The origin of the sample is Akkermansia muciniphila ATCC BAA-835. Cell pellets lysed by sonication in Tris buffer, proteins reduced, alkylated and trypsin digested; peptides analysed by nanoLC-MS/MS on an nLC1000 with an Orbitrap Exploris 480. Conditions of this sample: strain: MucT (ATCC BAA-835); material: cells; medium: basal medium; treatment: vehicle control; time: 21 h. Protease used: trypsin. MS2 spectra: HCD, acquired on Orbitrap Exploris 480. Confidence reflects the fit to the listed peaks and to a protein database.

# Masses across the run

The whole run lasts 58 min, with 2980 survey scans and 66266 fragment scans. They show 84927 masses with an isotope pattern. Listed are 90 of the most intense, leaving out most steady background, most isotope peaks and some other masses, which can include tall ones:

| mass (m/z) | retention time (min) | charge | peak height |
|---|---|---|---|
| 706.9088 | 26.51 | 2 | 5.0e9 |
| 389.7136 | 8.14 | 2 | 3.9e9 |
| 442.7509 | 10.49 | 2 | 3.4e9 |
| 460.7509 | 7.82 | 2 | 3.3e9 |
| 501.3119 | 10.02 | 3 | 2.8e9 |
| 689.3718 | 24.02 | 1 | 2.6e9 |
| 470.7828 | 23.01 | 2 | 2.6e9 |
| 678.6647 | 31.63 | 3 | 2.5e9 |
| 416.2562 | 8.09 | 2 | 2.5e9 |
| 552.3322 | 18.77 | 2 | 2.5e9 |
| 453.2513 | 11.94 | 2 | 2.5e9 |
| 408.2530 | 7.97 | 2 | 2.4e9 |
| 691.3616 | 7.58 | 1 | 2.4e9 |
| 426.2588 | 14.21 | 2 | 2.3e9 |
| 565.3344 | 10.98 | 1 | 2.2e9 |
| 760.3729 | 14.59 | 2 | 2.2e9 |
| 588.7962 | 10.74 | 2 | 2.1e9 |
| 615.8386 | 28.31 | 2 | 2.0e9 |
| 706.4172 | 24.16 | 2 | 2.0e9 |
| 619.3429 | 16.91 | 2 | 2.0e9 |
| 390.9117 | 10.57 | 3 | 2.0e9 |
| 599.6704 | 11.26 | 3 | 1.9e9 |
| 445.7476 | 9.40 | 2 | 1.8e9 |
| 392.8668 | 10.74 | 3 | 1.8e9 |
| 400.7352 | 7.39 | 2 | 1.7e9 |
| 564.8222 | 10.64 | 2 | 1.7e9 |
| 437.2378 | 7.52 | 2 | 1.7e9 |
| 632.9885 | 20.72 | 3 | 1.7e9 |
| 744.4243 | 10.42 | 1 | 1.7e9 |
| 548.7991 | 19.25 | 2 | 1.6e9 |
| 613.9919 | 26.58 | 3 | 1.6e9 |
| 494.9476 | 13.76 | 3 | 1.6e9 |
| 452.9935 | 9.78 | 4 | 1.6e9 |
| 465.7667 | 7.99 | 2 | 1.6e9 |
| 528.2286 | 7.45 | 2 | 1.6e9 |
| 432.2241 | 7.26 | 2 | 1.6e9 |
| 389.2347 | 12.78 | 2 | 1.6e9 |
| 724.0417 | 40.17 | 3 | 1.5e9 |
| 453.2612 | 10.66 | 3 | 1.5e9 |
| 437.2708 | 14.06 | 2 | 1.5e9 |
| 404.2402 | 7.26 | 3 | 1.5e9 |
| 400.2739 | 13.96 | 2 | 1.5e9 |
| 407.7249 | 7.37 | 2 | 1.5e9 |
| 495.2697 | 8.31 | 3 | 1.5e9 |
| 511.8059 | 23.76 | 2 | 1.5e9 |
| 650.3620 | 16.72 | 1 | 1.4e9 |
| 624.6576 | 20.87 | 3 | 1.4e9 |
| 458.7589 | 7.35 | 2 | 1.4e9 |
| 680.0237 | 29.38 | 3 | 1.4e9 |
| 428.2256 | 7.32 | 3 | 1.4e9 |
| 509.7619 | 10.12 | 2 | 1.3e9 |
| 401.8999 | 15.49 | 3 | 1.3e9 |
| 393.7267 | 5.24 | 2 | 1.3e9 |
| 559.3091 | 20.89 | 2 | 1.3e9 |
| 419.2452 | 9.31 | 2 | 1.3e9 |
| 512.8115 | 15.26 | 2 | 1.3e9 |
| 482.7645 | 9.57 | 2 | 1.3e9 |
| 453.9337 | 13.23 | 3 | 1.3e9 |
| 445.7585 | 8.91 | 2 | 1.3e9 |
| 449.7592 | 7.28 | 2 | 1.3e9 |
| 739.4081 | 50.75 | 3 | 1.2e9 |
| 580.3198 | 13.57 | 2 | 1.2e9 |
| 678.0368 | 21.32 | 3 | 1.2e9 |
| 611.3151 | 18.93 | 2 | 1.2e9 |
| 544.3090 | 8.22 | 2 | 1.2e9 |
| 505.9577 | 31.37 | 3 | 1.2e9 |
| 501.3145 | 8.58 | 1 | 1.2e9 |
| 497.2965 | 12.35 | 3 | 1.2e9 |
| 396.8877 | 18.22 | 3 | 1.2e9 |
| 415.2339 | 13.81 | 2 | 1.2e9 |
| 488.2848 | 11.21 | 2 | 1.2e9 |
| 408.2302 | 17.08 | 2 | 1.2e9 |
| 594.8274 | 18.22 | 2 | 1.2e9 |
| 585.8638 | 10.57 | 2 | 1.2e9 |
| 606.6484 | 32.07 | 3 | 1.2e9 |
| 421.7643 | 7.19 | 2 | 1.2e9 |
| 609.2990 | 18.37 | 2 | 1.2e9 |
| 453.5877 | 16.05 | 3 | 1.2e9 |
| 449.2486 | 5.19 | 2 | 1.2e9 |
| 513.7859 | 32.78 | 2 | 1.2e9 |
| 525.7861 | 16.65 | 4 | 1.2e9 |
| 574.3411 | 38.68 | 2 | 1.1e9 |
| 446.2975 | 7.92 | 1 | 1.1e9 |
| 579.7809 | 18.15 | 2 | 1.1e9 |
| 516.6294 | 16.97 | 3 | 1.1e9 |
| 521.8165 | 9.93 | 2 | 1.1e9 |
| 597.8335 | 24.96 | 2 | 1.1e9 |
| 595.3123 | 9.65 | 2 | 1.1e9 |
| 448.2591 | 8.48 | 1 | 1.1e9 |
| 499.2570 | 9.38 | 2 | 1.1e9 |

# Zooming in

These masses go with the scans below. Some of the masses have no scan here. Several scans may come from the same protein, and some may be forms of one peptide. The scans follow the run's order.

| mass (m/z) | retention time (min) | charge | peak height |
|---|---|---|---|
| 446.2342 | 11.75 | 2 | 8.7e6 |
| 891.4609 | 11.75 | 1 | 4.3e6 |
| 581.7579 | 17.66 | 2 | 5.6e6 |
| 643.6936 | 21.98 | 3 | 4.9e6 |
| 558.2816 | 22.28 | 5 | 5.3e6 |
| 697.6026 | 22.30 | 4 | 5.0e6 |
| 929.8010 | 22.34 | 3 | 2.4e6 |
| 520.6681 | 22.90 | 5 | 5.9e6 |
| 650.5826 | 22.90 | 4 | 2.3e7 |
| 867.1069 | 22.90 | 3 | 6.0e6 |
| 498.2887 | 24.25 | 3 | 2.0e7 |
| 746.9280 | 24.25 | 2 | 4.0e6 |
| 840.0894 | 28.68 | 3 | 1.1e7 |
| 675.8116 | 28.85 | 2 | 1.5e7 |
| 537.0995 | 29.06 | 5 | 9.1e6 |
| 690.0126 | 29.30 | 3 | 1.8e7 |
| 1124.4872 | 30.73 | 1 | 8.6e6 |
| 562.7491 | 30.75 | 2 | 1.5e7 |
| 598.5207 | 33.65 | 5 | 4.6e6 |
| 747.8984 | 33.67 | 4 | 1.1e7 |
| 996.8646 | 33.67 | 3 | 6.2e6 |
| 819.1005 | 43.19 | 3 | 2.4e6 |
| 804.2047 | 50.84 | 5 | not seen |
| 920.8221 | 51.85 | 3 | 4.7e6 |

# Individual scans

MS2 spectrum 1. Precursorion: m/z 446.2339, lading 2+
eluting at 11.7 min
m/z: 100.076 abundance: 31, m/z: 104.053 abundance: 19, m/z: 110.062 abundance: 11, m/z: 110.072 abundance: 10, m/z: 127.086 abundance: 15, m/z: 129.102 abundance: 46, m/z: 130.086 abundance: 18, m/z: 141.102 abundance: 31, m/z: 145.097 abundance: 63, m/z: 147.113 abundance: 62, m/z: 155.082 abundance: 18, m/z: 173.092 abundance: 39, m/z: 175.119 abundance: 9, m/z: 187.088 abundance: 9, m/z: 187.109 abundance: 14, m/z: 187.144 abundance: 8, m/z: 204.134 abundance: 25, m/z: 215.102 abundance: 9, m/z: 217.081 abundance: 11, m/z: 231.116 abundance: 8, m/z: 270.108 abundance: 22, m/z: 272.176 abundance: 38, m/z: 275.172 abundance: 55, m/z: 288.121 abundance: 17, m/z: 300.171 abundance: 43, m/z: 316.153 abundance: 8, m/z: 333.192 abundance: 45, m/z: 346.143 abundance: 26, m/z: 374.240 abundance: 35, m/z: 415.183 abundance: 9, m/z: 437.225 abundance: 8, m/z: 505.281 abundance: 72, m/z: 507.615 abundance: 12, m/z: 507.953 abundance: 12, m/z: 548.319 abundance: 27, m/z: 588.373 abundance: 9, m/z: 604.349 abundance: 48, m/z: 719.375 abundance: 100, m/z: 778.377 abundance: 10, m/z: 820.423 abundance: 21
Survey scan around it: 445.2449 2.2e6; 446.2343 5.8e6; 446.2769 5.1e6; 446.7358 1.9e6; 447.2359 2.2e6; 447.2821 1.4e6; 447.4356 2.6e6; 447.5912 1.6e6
Interpretation: ATDVMVAGK 0.99
Peak labels:
- imm. M, 104.053
- y1-H2O, 129.102
- y1-NH3, 130.086
- a2, 145.097
- y1, 147.113
- b2-H2O, 155.082
- b2, 173.092
- y2-NH3, 187.109
- y2, 204.134
- DV internal, 215.102
- TD internal, 217.081
- VM internal, 231.116
- b3-H2O, 270.108
- y3, 275.172
- b3, 288.121
- TDV internal, 316.153
- DVM internal, 346.143
- y4, 374.240
- precursor-H2O 2+, 437.225
- y5, 505.281
- y6, 604.349
- y7, 719.375
- y8, 820.423

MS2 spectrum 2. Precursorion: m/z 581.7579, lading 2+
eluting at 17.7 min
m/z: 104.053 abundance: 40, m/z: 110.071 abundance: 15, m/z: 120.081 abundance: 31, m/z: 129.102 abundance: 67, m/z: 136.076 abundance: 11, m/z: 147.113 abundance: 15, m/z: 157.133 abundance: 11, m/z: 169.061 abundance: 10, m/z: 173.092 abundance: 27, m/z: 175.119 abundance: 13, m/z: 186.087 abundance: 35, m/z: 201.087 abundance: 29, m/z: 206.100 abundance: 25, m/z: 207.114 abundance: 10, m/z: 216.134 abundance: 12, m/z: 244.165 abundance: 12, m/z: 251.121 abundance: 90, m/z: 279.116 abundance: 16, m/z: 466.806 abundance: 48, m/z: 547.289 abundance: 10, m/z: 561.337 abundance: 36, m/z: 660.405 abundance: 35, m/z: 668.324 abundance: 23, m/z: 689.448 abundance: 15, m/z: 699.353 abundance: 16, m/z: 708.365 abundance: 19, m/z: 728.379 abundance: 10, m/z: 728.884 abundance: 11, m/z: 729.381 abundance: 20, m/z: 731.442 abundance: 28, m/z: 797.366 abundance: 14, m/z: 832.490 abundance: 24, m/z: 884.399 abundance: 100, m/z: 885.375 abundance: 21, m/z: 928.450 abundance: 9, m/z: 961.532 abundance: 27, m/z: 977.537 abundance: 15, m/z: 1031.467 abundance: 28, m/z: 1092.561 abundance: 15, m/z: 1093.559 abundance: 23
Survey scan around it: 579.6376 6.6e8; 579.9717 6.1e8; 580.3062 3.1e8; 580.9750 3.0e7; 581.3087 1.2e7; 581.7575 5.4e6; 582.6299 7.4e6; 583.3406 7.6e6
Interpretation: MFSETEQYK 0.99
Peak labels:
- imm. M, 104.053
- imm. F, 120.081
- y1-H2O, 129.102
- imm. Y, 136.076
- y1, 147.113
- a2, 251.121
- b2, 279.116
- y5, 668.324
- y6, 797.366
- y7, 884.399
- y8, 1031.467

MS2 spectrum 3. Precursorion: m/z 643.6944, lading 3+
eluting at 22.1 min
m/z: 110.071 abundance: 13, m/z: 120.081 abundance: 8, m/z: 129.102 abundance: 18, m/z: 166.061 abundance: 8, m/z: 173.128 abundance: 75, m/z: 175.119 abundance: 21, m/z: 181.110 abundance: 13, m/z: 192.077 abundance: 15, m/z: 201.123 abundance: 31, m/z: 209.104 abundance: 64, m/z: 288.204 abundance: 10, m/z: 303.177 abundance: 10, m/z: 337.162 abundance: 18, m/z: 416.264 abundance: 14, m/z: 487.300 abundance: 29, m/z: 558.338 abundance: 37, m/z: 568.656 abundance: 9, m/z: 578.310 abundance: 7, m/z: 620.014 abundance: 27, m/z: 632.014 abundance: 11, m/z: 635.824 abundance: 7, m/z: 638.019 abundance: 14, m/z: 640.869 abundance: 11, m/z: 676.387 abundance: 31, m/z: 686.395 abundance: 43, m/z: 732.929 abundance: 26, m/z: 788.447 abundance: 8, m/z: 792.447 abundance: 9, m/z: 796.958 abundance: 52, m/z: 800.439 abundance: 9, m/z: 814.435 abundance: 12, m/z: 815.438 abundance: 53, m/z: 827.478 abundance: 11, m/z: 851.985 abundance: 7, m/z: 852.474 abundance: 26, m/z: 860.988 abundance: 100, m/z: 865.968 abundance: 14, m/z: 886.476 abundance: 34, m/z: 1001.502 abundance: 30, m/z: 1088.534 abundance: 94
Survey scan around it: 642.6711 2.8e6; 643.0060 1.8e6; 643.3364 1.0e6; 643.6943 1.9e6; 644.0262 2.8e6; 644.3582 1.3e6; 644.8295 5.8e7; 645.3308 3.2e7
Interpretation: AHQQLALVQMPQGRPVR 0.90
Peak labels:
- imm. H, 110.071
- y1, 175.119
- a2, 181.110
- b2, 209.104
- b3, 337.162
- b5, 578.310
- y16 3+, 620.014
- precursor-NH3 3+, 638.019
- y11 2+, 640.869
- y12 2+, 676.387
- y13 2+, 732.929
- y14-NH3 2+, 788.447
- y7-NH3, 792.447
- y14 2+, 796.958
- y15-NH3 2+, 852.474
- y15 2+, 860.988

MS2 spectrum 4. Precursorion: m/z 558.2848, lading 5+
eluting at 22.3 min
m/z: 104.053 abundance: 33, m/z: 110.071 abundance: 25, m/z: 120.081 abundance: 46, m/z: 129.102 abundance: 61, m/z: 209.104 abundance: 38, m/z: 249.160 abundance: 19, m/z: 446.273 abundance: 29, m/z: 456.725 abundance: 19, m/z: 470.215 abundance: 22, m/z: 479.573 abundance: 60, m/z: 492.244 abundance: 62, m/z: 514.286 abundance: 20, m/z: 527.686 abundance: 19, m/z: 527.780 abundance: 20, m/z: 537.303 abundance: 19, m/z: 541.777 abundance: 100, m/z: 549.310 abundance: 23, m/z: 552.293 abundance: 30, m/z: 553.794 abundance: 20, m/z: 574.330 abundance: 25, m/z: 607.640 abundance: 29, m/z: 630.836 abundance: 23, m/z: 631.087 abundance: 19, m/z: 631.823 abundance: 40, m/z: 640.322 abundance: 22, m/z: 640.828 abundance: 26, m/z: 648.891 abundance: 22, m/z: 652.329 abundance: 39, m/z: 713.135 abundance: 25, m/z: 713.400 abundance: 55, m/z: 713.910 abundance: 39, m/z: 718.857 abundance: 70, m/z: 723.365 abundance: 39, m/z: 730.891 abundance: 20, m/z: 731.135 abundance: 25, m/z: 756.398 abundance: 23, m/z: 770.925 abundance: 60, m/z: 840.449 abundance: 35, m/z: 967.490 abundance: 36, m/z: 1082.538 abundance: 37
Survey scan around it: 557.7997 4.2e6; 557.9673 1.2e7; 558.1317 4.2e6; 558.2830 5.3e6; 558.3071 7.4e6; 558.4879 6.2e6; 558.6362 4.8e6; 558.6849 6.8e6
Interpretation: STKDIETHAVPTAPEKDPFADDFKK 0.90
Peak labels:
- imm. H, 110.071
- imm. F, 120.081
- y1-H2O, 129.102
- HA internal, 209.104
- b8 2+, 456.725
- y12 3+, 479.573
- b9 2+, 492.244
- y4, 537.303
- b10 2+, 541.777
- b17 3+, 607.640
- b12-H2O 2+, 631.823
- b12 2+, 640.828
- y5, 652.329
- y12 2+, 718.857
- y6, 723.365
- y8, 967.490
- b10, 1082.538

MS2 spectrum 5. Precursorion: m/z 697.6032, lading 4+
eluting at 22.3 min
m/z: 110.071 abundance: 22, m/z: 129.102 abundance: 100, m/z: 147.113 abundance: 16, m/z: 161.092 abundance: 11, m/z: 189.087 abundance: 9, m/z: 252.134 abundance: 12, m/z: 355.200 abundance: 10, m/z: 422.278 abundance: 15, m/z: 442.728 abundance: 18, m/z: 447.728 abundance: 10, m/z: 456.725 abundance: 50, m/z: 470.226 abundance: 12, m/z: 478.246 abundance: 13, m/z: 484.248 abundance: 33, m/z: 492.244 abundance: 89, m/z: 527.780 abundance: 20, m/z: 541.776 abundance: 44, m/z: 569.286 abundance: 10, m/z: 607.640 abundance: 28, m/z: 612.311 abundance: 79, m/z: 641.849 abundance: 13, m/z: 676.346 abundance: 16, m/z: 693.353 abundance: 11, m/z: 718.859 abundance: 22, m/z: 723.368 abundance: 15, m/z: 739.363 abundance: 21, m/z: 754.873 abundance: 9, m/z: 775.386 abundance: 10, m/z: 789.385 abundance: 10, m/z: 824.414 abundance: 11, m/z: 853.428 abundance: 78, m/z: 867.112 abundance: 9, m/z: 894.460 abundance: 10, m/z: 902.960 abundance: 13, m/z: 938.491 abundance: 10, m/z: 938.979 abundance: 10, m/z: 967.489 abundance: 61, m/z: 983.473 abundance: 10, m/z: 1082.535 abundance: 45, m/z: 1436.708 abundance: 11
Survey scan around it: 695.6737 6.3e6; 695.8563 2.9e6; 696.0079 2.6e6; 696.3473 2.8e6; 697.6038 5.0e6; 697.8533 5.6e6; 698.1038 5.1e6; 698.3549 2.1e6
The same neutral mass as scan 4, in a different charge state and at about the same time. The peaks in common include scan 4's b8 2+, b9 2+, b10, b10 2+, b17 3+, y6, y8 and y12 2+.
Interpretation: STKDIETHAVPTAPEKDPFADDFKK 0.99
Peak labels:
- imm. H, 110.071
- y1-H2O, 129.102
- y1, 147.113
- a2, 161.092
- b2, 189.087
- PEK internal, 355.200
- y3, 422.278
- b8 2+, 456.725
- PEKD internal, 470.226
- y8 2+, 484.248
- b9 2+, 492.244
- b10 2+, 541.776
- b17 3+, 607.640
- b13 2+, 676.346
- precursor-NH3 4+, 693.353
- y12 2+, 718.859
- y6, 723.368
- b7, 775.386
- b15 2+, 789.385
- y22 3+, 824.414
- y23 3+, 867.112
- y16-NH3 2+, 894.460
- y16 2+, 902.960
- y17 2+, 938.491
- y8, 967.489
- b9, 983.473
- b10, 1082.535
- y12, 1436.708

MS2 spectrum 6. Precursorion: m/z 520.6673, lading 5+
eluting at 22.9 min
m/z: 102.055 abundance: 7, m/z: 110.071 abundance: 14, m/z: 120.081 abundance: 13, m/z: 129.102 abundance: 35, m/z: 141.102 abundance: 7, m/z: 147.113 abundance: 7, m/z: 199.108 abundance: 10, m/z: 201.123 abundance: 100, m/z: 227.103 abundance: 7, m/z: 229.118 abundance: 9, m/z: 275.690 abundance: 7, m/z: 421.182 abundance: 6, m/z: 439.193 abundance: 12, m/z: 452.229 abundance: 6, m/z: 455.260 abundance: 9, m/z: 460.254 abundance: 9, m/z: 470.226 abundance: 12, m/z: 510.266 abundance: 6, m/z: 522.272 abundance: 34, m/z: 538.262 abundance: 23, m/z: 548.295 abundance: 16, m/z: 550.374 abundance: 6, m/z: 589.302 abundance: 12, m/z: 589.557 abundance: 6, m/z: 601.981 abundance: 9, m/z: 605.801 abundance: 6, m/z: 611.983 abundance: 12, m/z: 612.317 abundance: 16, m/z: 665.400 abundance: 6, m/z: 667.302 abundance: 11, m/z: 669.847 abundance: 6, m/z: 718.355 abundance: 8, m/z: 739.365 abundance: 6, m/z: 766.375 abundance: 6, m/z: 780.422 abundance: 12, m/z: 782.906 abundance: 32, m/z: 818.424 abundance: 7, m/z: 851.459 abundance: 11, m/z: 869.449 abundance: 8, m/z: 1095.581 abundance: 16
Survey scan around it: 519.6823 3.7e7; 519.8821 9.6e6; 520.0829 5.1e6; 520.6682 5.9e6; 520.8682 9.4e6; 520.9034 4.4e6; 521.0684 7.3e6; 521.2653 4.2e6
Interpretation: DIETHAVPTAPEKDPFADDFKKK 0.99
Peak labels:
- imm. E, 102.055
- imm. H, 110.071
- imm. F, 120.081
- y1-H2O, 129.102
- y1, 147.113
- PT internal, 199.108
- a2, 201.123
- PE internal, 227.103
- b2, 229.118
- y4 2+, 275.690
- ETHA internal, 439.193
- PEKD internal, 470.226
- y13 3+, 522.272
- y9 2+, 548.295
- y4, 550.374
- y10 2+, 605.801
- y16 3+, 611.983
- y16 3+ 13C, 612.317
- y5, 665.400
- b6, 667.302
- y11 2+, 669.847
- b7, 766.375
- y6, 780.422
- y13 2+, 782.906
- y14 2+, 818.424
- y7, 851.459
- y9, 1095.581

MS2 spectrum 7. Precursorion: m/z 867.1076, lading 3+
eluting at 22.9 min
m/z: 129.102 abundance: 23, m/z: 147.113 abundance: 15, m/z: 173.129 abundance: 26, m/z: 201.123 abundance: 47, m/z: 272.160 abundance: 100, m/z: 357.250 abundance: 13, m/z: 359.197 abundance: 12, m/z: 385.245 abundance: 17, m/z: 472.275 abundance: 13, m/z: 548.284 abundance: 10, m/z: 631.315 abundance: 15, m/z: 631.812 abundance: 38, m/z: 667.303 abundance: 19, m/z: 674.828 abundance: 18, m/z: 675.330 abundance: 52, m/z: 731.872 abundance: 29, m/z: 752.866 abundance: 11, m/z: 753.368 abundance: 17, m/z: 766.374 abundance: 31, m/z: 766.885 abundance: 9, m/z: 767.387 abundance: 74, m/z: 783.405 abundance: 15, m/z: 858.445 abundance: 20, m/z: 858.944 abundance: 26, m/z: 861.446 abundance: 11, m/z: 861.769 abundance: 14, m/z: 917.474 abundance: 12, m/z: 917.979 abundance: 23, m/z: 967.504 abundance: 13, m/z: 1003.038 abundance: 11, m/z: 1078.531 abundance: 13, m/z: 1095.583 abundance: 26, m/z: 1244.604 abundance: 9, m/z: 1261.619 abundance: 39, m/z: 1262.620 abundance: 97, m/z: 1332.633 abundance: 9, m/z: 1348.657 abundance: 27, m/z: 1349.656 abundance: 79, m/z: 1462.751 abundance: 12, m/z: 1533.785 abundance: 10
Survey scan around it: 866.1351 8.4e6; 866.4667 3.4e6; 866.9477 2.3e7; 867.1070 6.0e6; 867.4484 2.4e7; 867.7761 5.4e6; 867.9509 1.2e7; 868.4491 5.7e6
The same neutral mass as scan 6, at another charge and at about the same time. Recurring here: that scan's b6, b7, y1 and y9.
Interpretation: DIETHAVPTAPEKDPFADDFKKK 0.60
Peak labels:
- y1-H2O, 129.102
- y1, 147.113
- a2, 201.123
- b12 2+, 631.315
- b6, 667.303
- b14 2+, 752.866
- b14 2+ 13C, 753.368
- b7, 766.374
- y16 2+, 917.474
- y16 2+ 13C, 917.979
- y9, 1095.583
- b12, 1261.619
Likely co-fragmented peptide: SIAISPSPFRETGNEK/2 at m/z 866.95, with b3 272.160, b4 385.245, b5 472.275, y12 1348.657

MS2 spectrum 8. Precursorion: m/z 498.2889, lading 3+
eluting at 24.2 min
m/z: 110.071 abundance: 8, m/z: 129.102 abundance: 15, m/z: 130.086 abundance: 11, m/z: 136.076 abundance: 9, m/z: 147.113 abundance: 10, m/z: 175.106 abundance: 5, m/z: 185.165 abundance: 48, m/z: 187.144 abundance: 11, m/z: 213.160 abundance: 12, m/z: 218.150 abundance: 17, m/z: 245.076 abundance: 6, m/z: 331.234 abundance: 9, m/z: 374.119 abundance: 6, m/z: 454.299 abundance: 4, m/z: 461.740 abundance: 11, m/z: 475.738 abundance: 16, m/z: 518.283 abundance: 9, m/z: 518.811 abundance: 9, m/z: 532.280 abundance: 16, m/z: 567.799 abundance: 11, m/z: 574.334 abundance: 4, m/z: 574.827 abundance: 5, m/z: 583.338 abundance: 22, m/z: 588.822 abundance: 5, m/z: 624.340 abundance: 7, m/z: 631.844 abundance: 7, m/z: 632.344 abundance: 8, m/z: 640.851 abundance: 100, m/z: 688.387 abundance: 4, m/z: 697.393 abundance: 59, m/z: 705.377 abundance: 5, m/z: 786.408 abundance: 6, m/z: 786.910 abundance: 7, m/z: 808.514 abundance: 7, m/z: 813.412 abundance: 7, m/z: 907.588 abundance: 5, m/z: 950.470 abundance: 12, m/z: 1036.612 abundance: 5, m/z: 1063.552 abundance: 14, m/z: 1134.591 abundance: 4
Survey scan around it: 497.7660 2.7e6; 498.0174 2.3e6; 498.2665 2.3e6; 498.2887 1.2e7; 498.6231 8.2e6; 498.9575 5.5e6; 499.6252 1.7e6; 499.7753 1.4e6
Interpretation: VLDEEVARLHLAK 0.99
Peak labels:
- imm. H, 110.071
- y1-H2O, 129.102
- y1-NH3, 130.086
- y1, 147.113
- a2, 185.165
- b2, 213.160
- y2, 218.150
- DE internal, 245.076
- y3, 331.234
- DEE internal, 374.119
- y8 2+, 454.299
- y9 2+, 518.811
- y10-H2O 2+, 574.334
- y10-NH3 2+, 574.827
- y10 2+, 583.338
- y11-H2O 2+, 631.844
- y11-NH3 2+, 632.344
- y11 2+, 640.851
- y12-H2O 2+, 688.387
- y12 2+, 697.393
- y7, 808.514
- y8, 907.588

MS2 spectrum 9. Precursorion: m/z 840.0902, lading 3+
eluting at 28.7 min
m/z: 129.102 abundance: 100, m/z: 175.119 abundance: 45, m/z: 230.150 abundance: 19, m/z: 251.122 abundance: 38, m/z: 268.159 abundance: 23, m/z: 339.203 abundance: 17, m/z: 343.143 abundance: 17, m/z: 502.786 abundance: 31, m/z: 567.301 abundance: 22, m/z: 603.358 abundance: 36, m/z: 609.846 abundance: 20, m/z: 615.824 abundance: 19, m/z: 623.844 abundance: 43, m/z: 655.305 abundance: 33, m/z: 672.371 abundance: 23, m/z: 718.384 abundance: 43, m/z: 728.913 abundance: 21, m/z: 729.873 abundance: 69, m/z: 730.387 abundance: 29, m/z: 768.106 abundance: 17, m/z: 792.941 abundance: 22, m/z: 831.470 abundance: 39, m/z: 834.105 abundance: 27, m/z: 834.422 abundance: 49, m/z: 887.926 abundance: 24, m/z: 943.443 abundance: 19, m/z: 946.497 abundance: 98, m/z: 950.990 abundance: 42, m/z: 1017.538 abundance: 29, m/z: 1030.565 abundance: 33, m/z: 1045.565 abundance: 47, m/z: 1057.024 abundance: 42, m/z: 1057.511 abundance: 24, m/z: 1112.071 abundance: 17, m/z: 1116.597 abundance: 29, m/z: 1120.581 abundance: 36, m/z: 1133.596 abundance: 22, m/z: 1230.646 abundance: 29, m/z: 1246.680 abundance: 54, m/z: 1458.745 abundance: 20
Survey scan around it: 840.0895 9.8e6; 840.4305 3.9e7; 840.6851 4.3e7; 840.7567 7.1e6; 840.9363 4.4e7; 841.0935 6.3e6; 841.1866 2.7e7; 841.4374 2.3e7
Interpretation: MFSETEQYKVRDIGLADFGRR 0.60
Peak labels:
- y1, 175.119
- a2, 251.122
- y4 2+, 268.159
- y9 2+, 502.786
- precursor-NH3 3+, 834.422
- b18-H2O 2+, 1057.024
- b18-NH3 2+, 1057.511
- y19-NH3 2+, 1112.071
- y19 2+, 1120.581
Likely co-fragmented peptide: TKDYVIRQELPLQSNDPMNAVDLDTAQKR/4 at m/z 840.43, with b2 230.150, y5 603.358, y6 718.384, y7 831.470, y8 946.497, y9 1045.565, y10 1116.597, b9 1133.596, y11 1230.646, b10 1246.680, y13 1458.745

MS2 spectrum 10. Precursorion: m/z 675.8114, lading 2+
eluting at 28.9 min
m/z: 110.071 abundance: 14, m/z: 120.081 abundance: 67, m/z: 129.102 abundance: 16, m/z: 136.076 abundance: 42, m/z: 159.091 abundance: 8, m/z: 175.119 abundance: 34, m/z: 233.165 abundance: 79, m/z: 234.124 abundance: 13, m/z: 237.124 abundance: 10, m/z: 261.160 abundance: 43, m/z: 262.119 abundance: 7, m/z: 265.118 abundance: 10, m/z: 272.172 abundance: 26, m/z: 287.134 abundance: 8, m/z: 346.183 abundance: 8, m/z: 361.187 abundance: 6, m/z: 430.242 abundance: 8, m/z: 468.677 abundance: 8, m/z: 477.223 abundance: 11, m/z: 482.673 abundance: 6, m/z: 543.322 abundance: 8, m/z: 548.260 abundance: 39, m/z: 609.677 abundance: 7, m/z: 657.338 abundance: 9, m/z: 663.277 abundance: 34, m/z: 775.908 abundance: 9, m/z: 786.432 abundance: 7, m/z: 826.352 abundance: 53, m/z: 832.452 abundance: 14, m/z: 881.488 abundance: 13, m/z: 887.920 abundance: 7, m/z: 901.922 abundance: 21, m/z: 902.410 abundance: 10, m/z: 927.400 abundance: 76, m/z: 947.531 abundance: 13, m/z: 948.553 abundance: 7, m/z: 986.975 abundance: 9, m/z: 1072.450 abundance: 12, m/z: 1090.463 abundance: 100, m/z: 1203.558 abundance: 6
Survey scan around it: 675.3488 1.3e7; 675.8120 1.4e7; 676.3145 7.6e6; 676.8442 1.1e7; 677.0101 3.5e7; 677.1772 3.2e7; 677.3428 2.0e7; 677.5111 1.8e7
Interpretation: FLYTYDAMGNR 0.99
Peak labels:
- imm. F, 120.081
- imm. Y, 136.076
- y1, 175.119
- a2, 233.165
- YT-CO internal, 237.124
- b2, 261.160
- YT internal, 265.118
- y3, 346.183
- y4, 477.223
- y5, 548.260
- y7, 826.352
- y8, 927.400
- y9-H2O, 1072.450
- y9, 1090.463

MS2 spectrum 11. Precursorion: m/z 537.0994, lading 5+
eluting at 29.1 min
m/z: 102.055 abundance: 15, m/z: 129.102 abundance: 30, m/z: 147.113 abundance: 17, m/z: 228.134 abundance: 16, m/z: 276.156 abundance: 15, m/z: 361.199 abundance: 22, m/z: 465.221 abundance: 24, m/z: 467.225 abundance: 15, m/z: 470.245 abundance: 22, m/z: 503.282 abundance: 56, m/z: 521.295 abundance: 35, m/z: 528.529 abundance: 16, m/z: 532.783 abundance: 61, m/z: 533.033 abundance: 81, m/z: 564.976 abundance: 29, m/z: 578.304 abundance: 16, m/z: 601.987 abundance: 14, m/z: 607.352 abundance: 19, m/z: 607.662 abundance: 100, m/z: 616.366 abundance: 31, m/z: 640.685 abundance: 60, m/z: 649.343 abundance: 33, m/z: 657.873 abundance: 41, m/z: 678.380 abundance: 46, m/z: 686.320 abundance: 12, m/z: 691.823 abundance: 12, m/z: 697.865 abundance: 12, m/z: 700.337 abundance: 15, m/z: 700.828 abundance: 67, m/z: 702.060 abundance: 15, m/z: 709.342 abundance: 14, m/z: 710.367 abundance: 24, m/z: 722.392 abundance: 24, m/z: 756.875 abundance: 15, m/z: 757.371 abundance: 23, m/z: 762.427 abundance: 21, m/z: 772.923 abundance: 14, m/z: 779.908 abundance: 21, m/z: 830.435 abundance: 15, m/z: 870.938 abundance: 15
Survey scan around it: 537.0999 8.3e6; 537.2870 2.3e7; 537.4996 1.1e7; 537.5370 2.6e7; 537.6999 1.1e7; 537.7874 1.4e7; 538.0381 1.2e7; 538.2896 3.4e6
Interpretation: AHQQLALVRMPQGRPARIPAEWR 0.35; else AHQQLALVQMPQGRPVRIPAEWR 0.25
Peak labels (first sequence):
- imm. E, 102.055
- y2, 361.199
- b4, 465.221
- b5, 578.304
- y15 3+, 607.662
- y16 3+, 640.685
- b6, 649.343
- y17 3+, 678.380
- y18 3+, 702.060
- b7, 762.427

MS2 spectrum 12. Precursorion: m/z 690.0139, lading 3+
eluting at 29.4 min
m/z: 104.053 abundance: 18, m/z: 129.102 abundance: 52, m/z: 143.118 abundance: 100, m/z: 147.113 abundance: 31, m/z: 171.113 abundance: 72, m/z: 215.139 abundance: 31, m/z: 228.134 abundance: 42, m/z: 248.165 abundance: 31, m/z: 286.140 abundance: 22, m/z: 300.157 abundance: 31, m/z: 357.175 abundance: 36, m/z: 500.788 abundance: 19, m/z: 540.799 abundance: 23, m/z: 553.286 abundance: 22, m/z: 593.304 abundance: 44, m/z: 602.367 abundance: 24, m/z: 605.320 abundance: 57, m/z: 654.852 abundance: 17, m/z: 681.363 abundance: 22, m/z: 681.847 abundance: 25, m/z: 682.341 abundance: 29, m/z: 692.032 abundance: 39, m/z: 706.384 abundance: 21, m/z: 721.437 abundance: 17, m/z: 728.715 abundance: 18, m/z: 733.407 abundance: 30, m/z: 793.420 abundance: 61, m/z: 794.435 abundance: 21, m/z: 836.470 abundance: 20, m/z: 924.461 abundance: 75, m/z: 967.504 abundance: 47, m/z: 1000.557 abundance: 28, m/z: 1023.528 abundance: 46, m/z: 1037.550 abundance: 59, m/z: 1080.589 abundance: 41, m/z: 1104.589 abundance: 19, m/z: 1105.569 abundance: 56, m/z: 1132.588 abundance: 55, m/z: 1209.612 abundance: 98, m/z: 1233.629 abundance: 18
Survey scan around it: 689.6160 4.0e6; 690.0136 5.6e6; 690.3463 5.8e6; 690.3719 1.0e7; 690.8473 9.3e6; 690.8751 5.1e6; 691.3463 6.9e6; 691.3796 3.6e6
Interpretation: ELDIAEHEMPGLMAVREK 0.60
Peak labels:
- imm. M, 104.053
- y1-H2O, 129.102
- y1, 147.113
- a2, 215.139
- y9 2+, 500.788
- y5, 602.367
- y6, 733.407
- y9, 1000.557
Likely co-fragmented peptide: AVELMDRFGITK/2 at m/z 690.37, with b2 171.113, b3 300.157, y6 721.437, y7 836.470, y8 967.504, y9 1080.589, b10 1132.588

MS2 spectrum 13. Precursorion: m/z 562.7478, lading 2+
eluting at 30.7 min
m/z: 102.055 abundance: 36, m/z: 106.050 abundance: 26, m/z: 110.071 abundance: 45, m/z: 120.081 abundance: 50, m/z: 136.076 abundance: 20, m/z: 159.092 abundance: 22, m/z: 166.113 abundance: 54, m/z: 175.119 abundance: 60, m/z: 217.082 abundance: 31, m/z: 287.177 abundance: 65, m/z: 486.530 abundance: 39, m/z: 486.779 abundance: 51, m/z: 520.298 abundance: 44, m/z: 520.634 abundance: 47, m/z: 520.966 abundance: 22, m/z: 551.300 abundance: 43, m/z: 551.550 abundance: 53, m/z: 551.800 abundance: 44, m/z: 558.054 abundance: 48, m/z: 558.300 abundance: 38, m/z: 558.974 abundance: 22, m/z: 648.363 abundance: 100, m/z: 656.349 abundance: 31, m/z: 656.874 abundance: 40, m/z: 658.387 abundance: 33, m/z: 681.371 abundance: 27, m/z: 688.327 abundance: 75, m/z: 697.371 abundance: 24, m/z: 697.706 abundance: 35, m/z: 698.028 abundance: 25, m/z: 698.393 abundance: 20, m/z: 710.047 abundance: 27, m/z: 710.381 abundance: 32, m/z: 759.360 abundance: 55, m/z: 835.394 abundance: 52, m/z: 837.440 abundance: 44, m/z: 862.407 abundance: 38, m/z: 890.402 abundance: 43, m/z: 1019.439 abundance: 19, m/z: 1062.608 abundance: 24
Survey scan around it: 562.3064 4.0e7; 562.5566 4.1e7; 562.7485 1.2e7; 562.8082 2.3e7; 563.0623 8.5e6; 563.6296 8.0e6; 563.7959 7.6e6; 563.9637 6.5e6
Interpretation: ARWLECMES 0.90
Peak labels:
- imm. E, 102.055
- y1, 106.050
- imm. W, 159.092
- y2-H2O, 217.082
- b5, 656.349
- b6, 759.360
- a7, 862.407
- b7, 890.402
- b8, 1019.439

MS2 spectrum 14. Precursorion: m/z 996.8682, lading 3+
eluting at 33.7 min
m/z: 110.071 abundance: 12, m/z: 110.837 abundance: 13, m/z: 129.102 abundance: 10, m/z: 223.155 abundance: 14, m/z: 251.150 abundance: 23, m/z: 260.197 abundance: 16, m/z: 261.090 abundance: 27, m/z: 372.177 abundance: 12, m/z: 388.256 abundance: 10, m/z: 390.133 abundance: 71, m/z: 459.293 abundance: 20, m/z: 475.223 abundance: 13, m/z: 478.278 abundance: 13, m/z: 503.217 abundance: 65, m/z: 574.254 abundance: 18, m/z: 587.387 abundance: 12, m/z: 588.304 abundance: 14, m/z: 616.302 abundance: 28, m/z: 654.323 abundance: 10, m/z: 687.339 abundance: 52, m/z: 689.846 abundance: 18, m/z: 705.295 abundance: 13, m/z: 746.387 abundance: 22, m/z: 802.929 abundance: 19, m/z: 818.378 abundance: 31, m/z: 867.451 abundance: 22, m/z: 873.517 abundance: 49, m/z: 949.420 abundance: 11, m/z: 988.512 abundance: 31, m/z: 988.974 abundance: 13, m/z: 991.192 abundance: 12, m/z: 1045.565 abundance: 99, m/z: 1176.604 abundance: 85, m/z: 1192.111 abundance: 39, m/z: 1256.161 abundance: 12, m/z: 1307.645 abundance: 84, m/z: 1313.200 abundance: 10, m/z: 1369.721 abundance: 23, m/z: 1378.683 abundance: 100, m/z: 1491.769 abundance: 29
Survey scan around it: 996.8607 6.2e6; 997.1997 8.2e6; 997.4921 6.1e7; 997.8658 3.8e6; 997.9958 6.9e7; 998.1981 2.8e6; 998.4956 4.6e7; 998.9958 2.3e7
Interpretation: HLNIKPQVDRYTFPSGNSLYLLAEGR 0.60
Peak labels:
- imm. H, 110.071
- a2, 223.155
- b2, 251.150
- b4, 478.278
- y11-NH3 2+, 588.304
- precursor-NH3 3+, 991.192
- y21 2+, 1192.111
- y22 2+, 1256.161
- y24 2+, 1369.721
Likely co-fragmented peptide: MEELLAMMGDGTQKAQLK/2 at m/z 997.49, with y2 260.197, b2 261.090, y3 388.256, b3 390.133, y4 459.293, b4 503.217, y5 587.387, b5 616.302, b6 687.339, b7 818.378, y8 873.517, b8 949.420, y10 1045.565, y11 1176.604, y12 1307.645, y13 1378.683, y14 1491.769

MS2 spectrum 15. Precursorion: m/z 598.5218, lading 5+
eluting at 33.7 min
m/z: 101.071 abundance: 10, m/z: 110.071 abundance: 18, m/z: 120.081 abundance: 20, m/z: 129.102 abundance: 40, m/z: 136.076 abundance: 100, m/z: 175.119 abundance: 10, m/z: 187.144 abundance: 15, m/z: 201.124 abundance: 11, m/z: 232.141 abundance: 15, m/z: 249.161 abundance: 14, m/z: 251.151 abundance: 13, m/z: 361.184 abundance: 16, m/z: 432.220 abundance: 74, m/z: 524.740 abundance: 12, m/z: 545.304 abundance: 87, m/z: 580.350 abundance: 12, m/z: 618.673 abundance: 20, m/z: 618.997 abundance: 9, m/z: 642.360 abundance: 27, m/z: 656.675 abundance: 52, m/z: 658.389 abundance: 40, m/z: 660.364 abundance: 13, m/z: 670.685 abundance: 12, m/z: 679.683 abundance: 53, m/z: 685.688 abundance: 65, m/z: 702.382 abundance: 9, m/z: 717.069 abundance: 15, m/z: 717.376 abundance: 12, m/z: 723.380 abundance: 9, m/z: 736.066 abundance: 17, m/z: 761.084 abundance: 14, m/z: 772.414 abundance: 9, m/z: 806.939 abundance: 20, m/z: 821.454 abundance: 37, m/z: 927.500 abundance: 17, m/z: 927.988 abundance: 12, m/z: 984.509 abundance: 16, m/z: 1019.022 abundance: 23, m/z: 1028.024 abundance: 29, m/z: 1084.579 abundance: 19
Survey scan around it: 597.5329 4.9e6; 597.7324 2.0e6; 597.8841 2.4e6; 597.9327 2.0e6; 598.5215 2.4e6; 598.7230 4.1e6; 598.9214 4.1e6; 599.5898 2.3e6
Interpretation: HLNIKPQVDRYTFPSGNSLYLLAEGR 0.90
Peak labels:
- imm. Q, 101.071
- imm. H, 110.071
- imm. F, 120.081
- imm. Y, 136.076
- y1, 175.119
- SL internal, 201.124
- y2, 232.141
- b2, 251.151
- y3, 361.184
- y4, 432.220
- y5, 545.304
- b17 3+, 656.675
- y6, 658.389
- b18 3+, 685.688
- b19 3+, 723.380
- b13 2+, 806.939
- y7, 821.454
- b17 2+, 984.509
- b18-H2O 2+, 1019.022
- b18 2+, 1028.024

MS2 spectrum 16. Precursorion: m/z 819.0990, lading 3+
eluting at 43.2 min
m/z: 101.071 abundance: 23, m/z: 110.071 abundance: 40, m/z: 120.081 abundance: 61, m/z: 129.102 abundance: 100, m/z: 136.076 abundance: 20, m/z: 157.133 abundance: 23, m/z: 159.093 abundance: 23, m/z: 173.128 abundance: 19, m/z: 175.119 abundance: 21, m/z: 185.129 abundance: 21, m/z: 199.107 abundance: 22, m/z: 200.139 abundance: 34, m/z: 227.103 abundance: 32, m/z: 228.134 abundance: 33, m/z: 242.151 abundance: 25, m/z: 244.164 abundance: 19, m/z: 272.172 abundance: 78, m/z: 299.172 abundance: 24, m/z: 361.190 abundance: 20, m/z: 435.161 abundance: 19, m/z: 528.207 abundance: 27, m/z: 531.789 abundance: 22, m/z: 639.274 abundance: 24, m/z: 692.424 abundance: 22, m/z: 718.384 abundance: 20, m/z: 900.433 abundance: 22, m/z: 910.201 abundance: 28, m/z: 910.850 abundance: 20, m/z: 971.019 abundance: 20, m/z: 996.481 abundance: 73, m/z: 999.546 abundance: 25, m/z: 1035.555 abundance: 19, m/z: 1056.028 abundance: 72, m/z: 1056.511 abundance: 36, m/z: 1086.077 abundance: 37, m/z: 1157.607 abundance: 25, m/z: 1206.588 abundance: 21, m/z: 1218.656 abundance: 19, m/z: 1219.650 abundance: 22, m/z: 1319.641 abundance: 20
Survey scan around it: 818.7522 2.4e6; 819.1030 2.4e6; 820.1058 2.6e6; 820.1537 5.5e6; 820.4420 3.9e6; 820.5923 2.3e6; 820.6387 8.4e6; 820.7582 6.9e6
Interpretation: not identified

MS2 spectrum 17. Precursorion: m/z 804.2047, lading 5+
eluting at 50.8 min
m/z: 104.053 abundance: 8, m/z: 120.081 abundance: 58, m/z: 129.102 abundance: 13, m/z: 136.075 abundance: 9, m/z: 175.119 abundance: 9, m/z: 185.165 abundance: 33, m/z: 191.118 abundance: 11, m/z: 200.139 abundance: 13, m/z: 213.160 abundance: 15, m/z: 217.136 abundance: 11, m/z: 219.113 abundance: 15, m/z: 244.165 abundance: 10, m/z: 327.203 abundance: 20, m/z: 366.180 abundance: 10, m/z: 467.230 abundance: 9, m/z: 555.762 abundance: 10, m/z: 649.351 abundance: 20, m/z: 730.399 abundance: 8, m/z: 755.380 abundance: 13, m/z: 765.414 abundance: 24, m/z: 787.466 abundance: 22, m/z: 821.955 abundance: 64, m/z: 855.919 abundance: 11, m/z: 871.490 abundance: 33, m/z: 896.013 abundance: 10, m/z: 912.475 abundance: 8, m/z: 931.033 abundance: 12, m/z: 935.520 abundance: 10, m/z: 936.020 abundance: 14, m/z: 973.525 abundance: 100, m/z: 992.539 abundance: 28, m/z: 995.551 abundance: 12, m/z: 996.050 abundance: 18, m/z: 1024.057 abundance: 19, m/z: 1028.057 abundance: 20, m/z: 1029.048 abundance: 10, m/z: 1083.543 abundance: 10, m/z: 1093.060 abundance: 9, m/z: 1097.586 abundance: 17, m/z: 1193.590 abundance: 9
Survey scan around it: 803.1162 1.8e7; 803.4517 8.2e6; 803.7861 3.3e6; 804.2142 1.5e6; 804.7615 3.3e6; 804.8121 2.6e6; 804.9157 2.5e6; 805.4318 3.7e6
Interpretation: LVNLGCATGHPSFVMSNSFANQVLAQLELWNTRKDR 0.90
Peak labels:
- imm. M, 104.053
- imm. F, 120.081
- y1, 175.119
- a2, 185.165
- FA-CO internal, 191.118
- b2, 213.160
- FA internal, 219.113
- b3, 327.203
- b8-NH3, 755.380
- y12 2+, 765.414
- y13 2+, 821.955
- y14 2+, 871.490
- y15 2+, 935.520
- y15 2+ 13C, 936.020
- y16 2+, 992.539
- y17 2+, 1028.057

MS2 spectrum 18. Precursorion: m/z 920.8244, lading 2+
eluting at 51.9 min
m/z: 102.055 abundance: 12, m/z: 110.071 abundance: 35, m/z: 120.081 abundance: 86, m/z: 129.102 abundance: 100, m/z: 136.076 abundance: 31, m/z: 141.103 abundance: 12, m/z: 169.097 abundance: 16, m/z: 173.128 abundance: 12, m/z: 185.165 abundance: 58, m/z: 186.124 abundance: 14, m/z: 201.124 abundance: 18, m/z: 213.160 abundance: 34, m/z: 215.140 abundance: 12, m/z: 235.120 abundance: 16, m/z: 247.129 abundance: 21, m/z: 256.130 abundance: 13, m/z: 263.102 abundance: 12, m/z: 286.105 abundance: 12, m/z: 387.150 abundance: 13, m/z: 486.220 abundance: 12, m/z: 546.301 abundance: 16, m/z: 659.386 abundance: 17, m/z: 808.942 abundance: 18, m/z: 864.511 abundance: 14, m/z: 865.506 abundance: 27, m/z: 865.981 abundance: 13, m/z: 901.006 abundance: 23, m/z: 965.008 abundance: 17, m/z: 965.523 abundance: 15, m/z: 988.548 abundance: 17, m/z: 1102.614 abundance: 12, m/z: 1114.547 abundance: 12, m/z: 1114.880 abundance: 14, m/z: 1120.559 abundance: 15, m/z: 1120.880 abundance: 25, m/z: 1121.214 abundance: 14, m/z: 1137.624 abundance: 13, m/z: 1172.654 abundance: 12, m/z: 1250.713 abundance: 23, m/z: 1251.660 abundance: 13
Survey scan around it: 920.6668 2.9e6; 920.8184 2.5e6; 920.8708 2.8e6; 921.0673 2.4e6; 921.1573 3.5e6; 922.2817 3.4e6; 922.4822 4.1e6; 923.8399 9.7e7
Interpretation: none found

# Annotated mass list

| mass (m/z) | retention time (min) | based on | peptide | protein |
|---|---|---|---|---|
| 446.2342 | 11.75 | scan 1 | ATDVMVAGK | ahcY |
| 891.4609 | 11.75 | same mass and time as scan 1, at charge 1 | ATDVMVAGK | ahcY |
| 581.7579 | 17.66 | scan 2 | MFSETEQYK | ahcY |
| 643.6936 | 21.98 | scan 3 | AHQQLALVQMPQGRPVR | Thioesterase superfamily protein (B2UPC8) |
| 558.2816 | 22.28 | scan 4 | STKDIETHAVPTAPEKDPFADDFKK | Uncharacterized protein (B2UKT6) |
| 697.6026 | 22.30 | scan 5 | STKDIETHAVPTAPEKDPFADDFKK | Uncharacterized protein (B2UKT6) |
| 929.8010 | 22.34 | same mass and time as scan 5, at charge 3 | STKDIETHAVPTAPEKDPFADDFKK | Uncharacterized protein (B2UKT6) |
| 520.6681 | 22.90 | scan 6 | DIETHAVPTAPEKDPFADDFKKK | Uncharacterized protein (B2UKT6) |
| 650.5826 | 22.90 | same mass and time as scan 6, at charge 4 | DIETHAVPTAPEKDPFADDFKKK | Uncharacterized protein (B2UKT6) |
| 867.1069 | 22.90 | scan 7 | DIETHAVPTAPEKDPFADDFKKK (uncertain) | Uncharacterized protein (B2UKT6), if the peptide is right |
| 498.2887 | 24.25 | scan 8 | VLDEEVARLHLAK | ahcY |
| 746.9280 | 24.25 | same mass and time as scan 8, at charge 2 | VLDEEVARLHLAK | ahcY |
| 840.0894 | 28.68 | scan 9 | MFSETEQYKVRDIGLADFGRR (uncertain) | ahcY, if the peptide is right |
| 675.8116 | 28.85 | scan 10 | FLYTYDAMGNR | Uncharacterized protein (B2UKT6) |
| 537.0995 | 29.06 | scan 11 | AHQQLALVRMPQGRPARIPAEWR (only a guess) | - |
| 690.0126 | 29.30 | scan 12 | ELDIAEHEMPGLMAVREK (uncertain) | ahcY, if the peptide is right |
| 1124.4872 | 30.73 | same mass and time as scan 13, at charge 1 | ARWLECMES | Thioesterase superfamily protein (B2UPC8) |
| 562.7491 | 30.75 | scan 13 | ARWLECMES | Thioesterase superfamily protein (B2UPC8) |
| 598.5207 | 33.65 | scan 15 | HLNIKPQVDRYTFPSGNSLYLLAEGR | ahcY |
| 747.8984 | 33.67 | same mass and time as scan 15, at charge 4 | HLNIKPQVDRYTFPSGNSLYLLAEGR | ahcY |
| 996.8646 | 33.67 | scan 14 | HLNIKPQVDRYTFPSGNSLYLLAEGR (uncertain) | ahcY, if the peptide is right |
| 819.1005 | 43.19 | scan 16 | unknown | - |
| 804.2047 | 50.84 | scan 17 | LVNLGCATGHPSFVMSNSFANQVLAQLELWNTRKDR | ahcY |
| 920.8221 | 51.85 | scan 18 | unknown | - |

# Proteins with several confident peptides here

- Scans 1, 2, 8, 15 and 17: 5 peptides of Adenosylhomocysteinase (ahcY, B2UR10). These scans cover residues 1-9, 244-252, 357-418 and 428-440 of its 471 residues. Scans 9, 12 and 14 may belong here too.
- Scans 3 and 13: 2 peptides of Thioesterase superfamily protein (Amuc_0568, B2UPC8). These scans cover residues 112-128 and 135-143 of its 143 residues.
- Scans 4, 5, 6 and 10: 3 peptides of Uncharacterized protein (Amuc_1385, B2UKT6). These scans cover residues 123-133 and 144-169 of its 171 residues. Scan 7 may belong here too.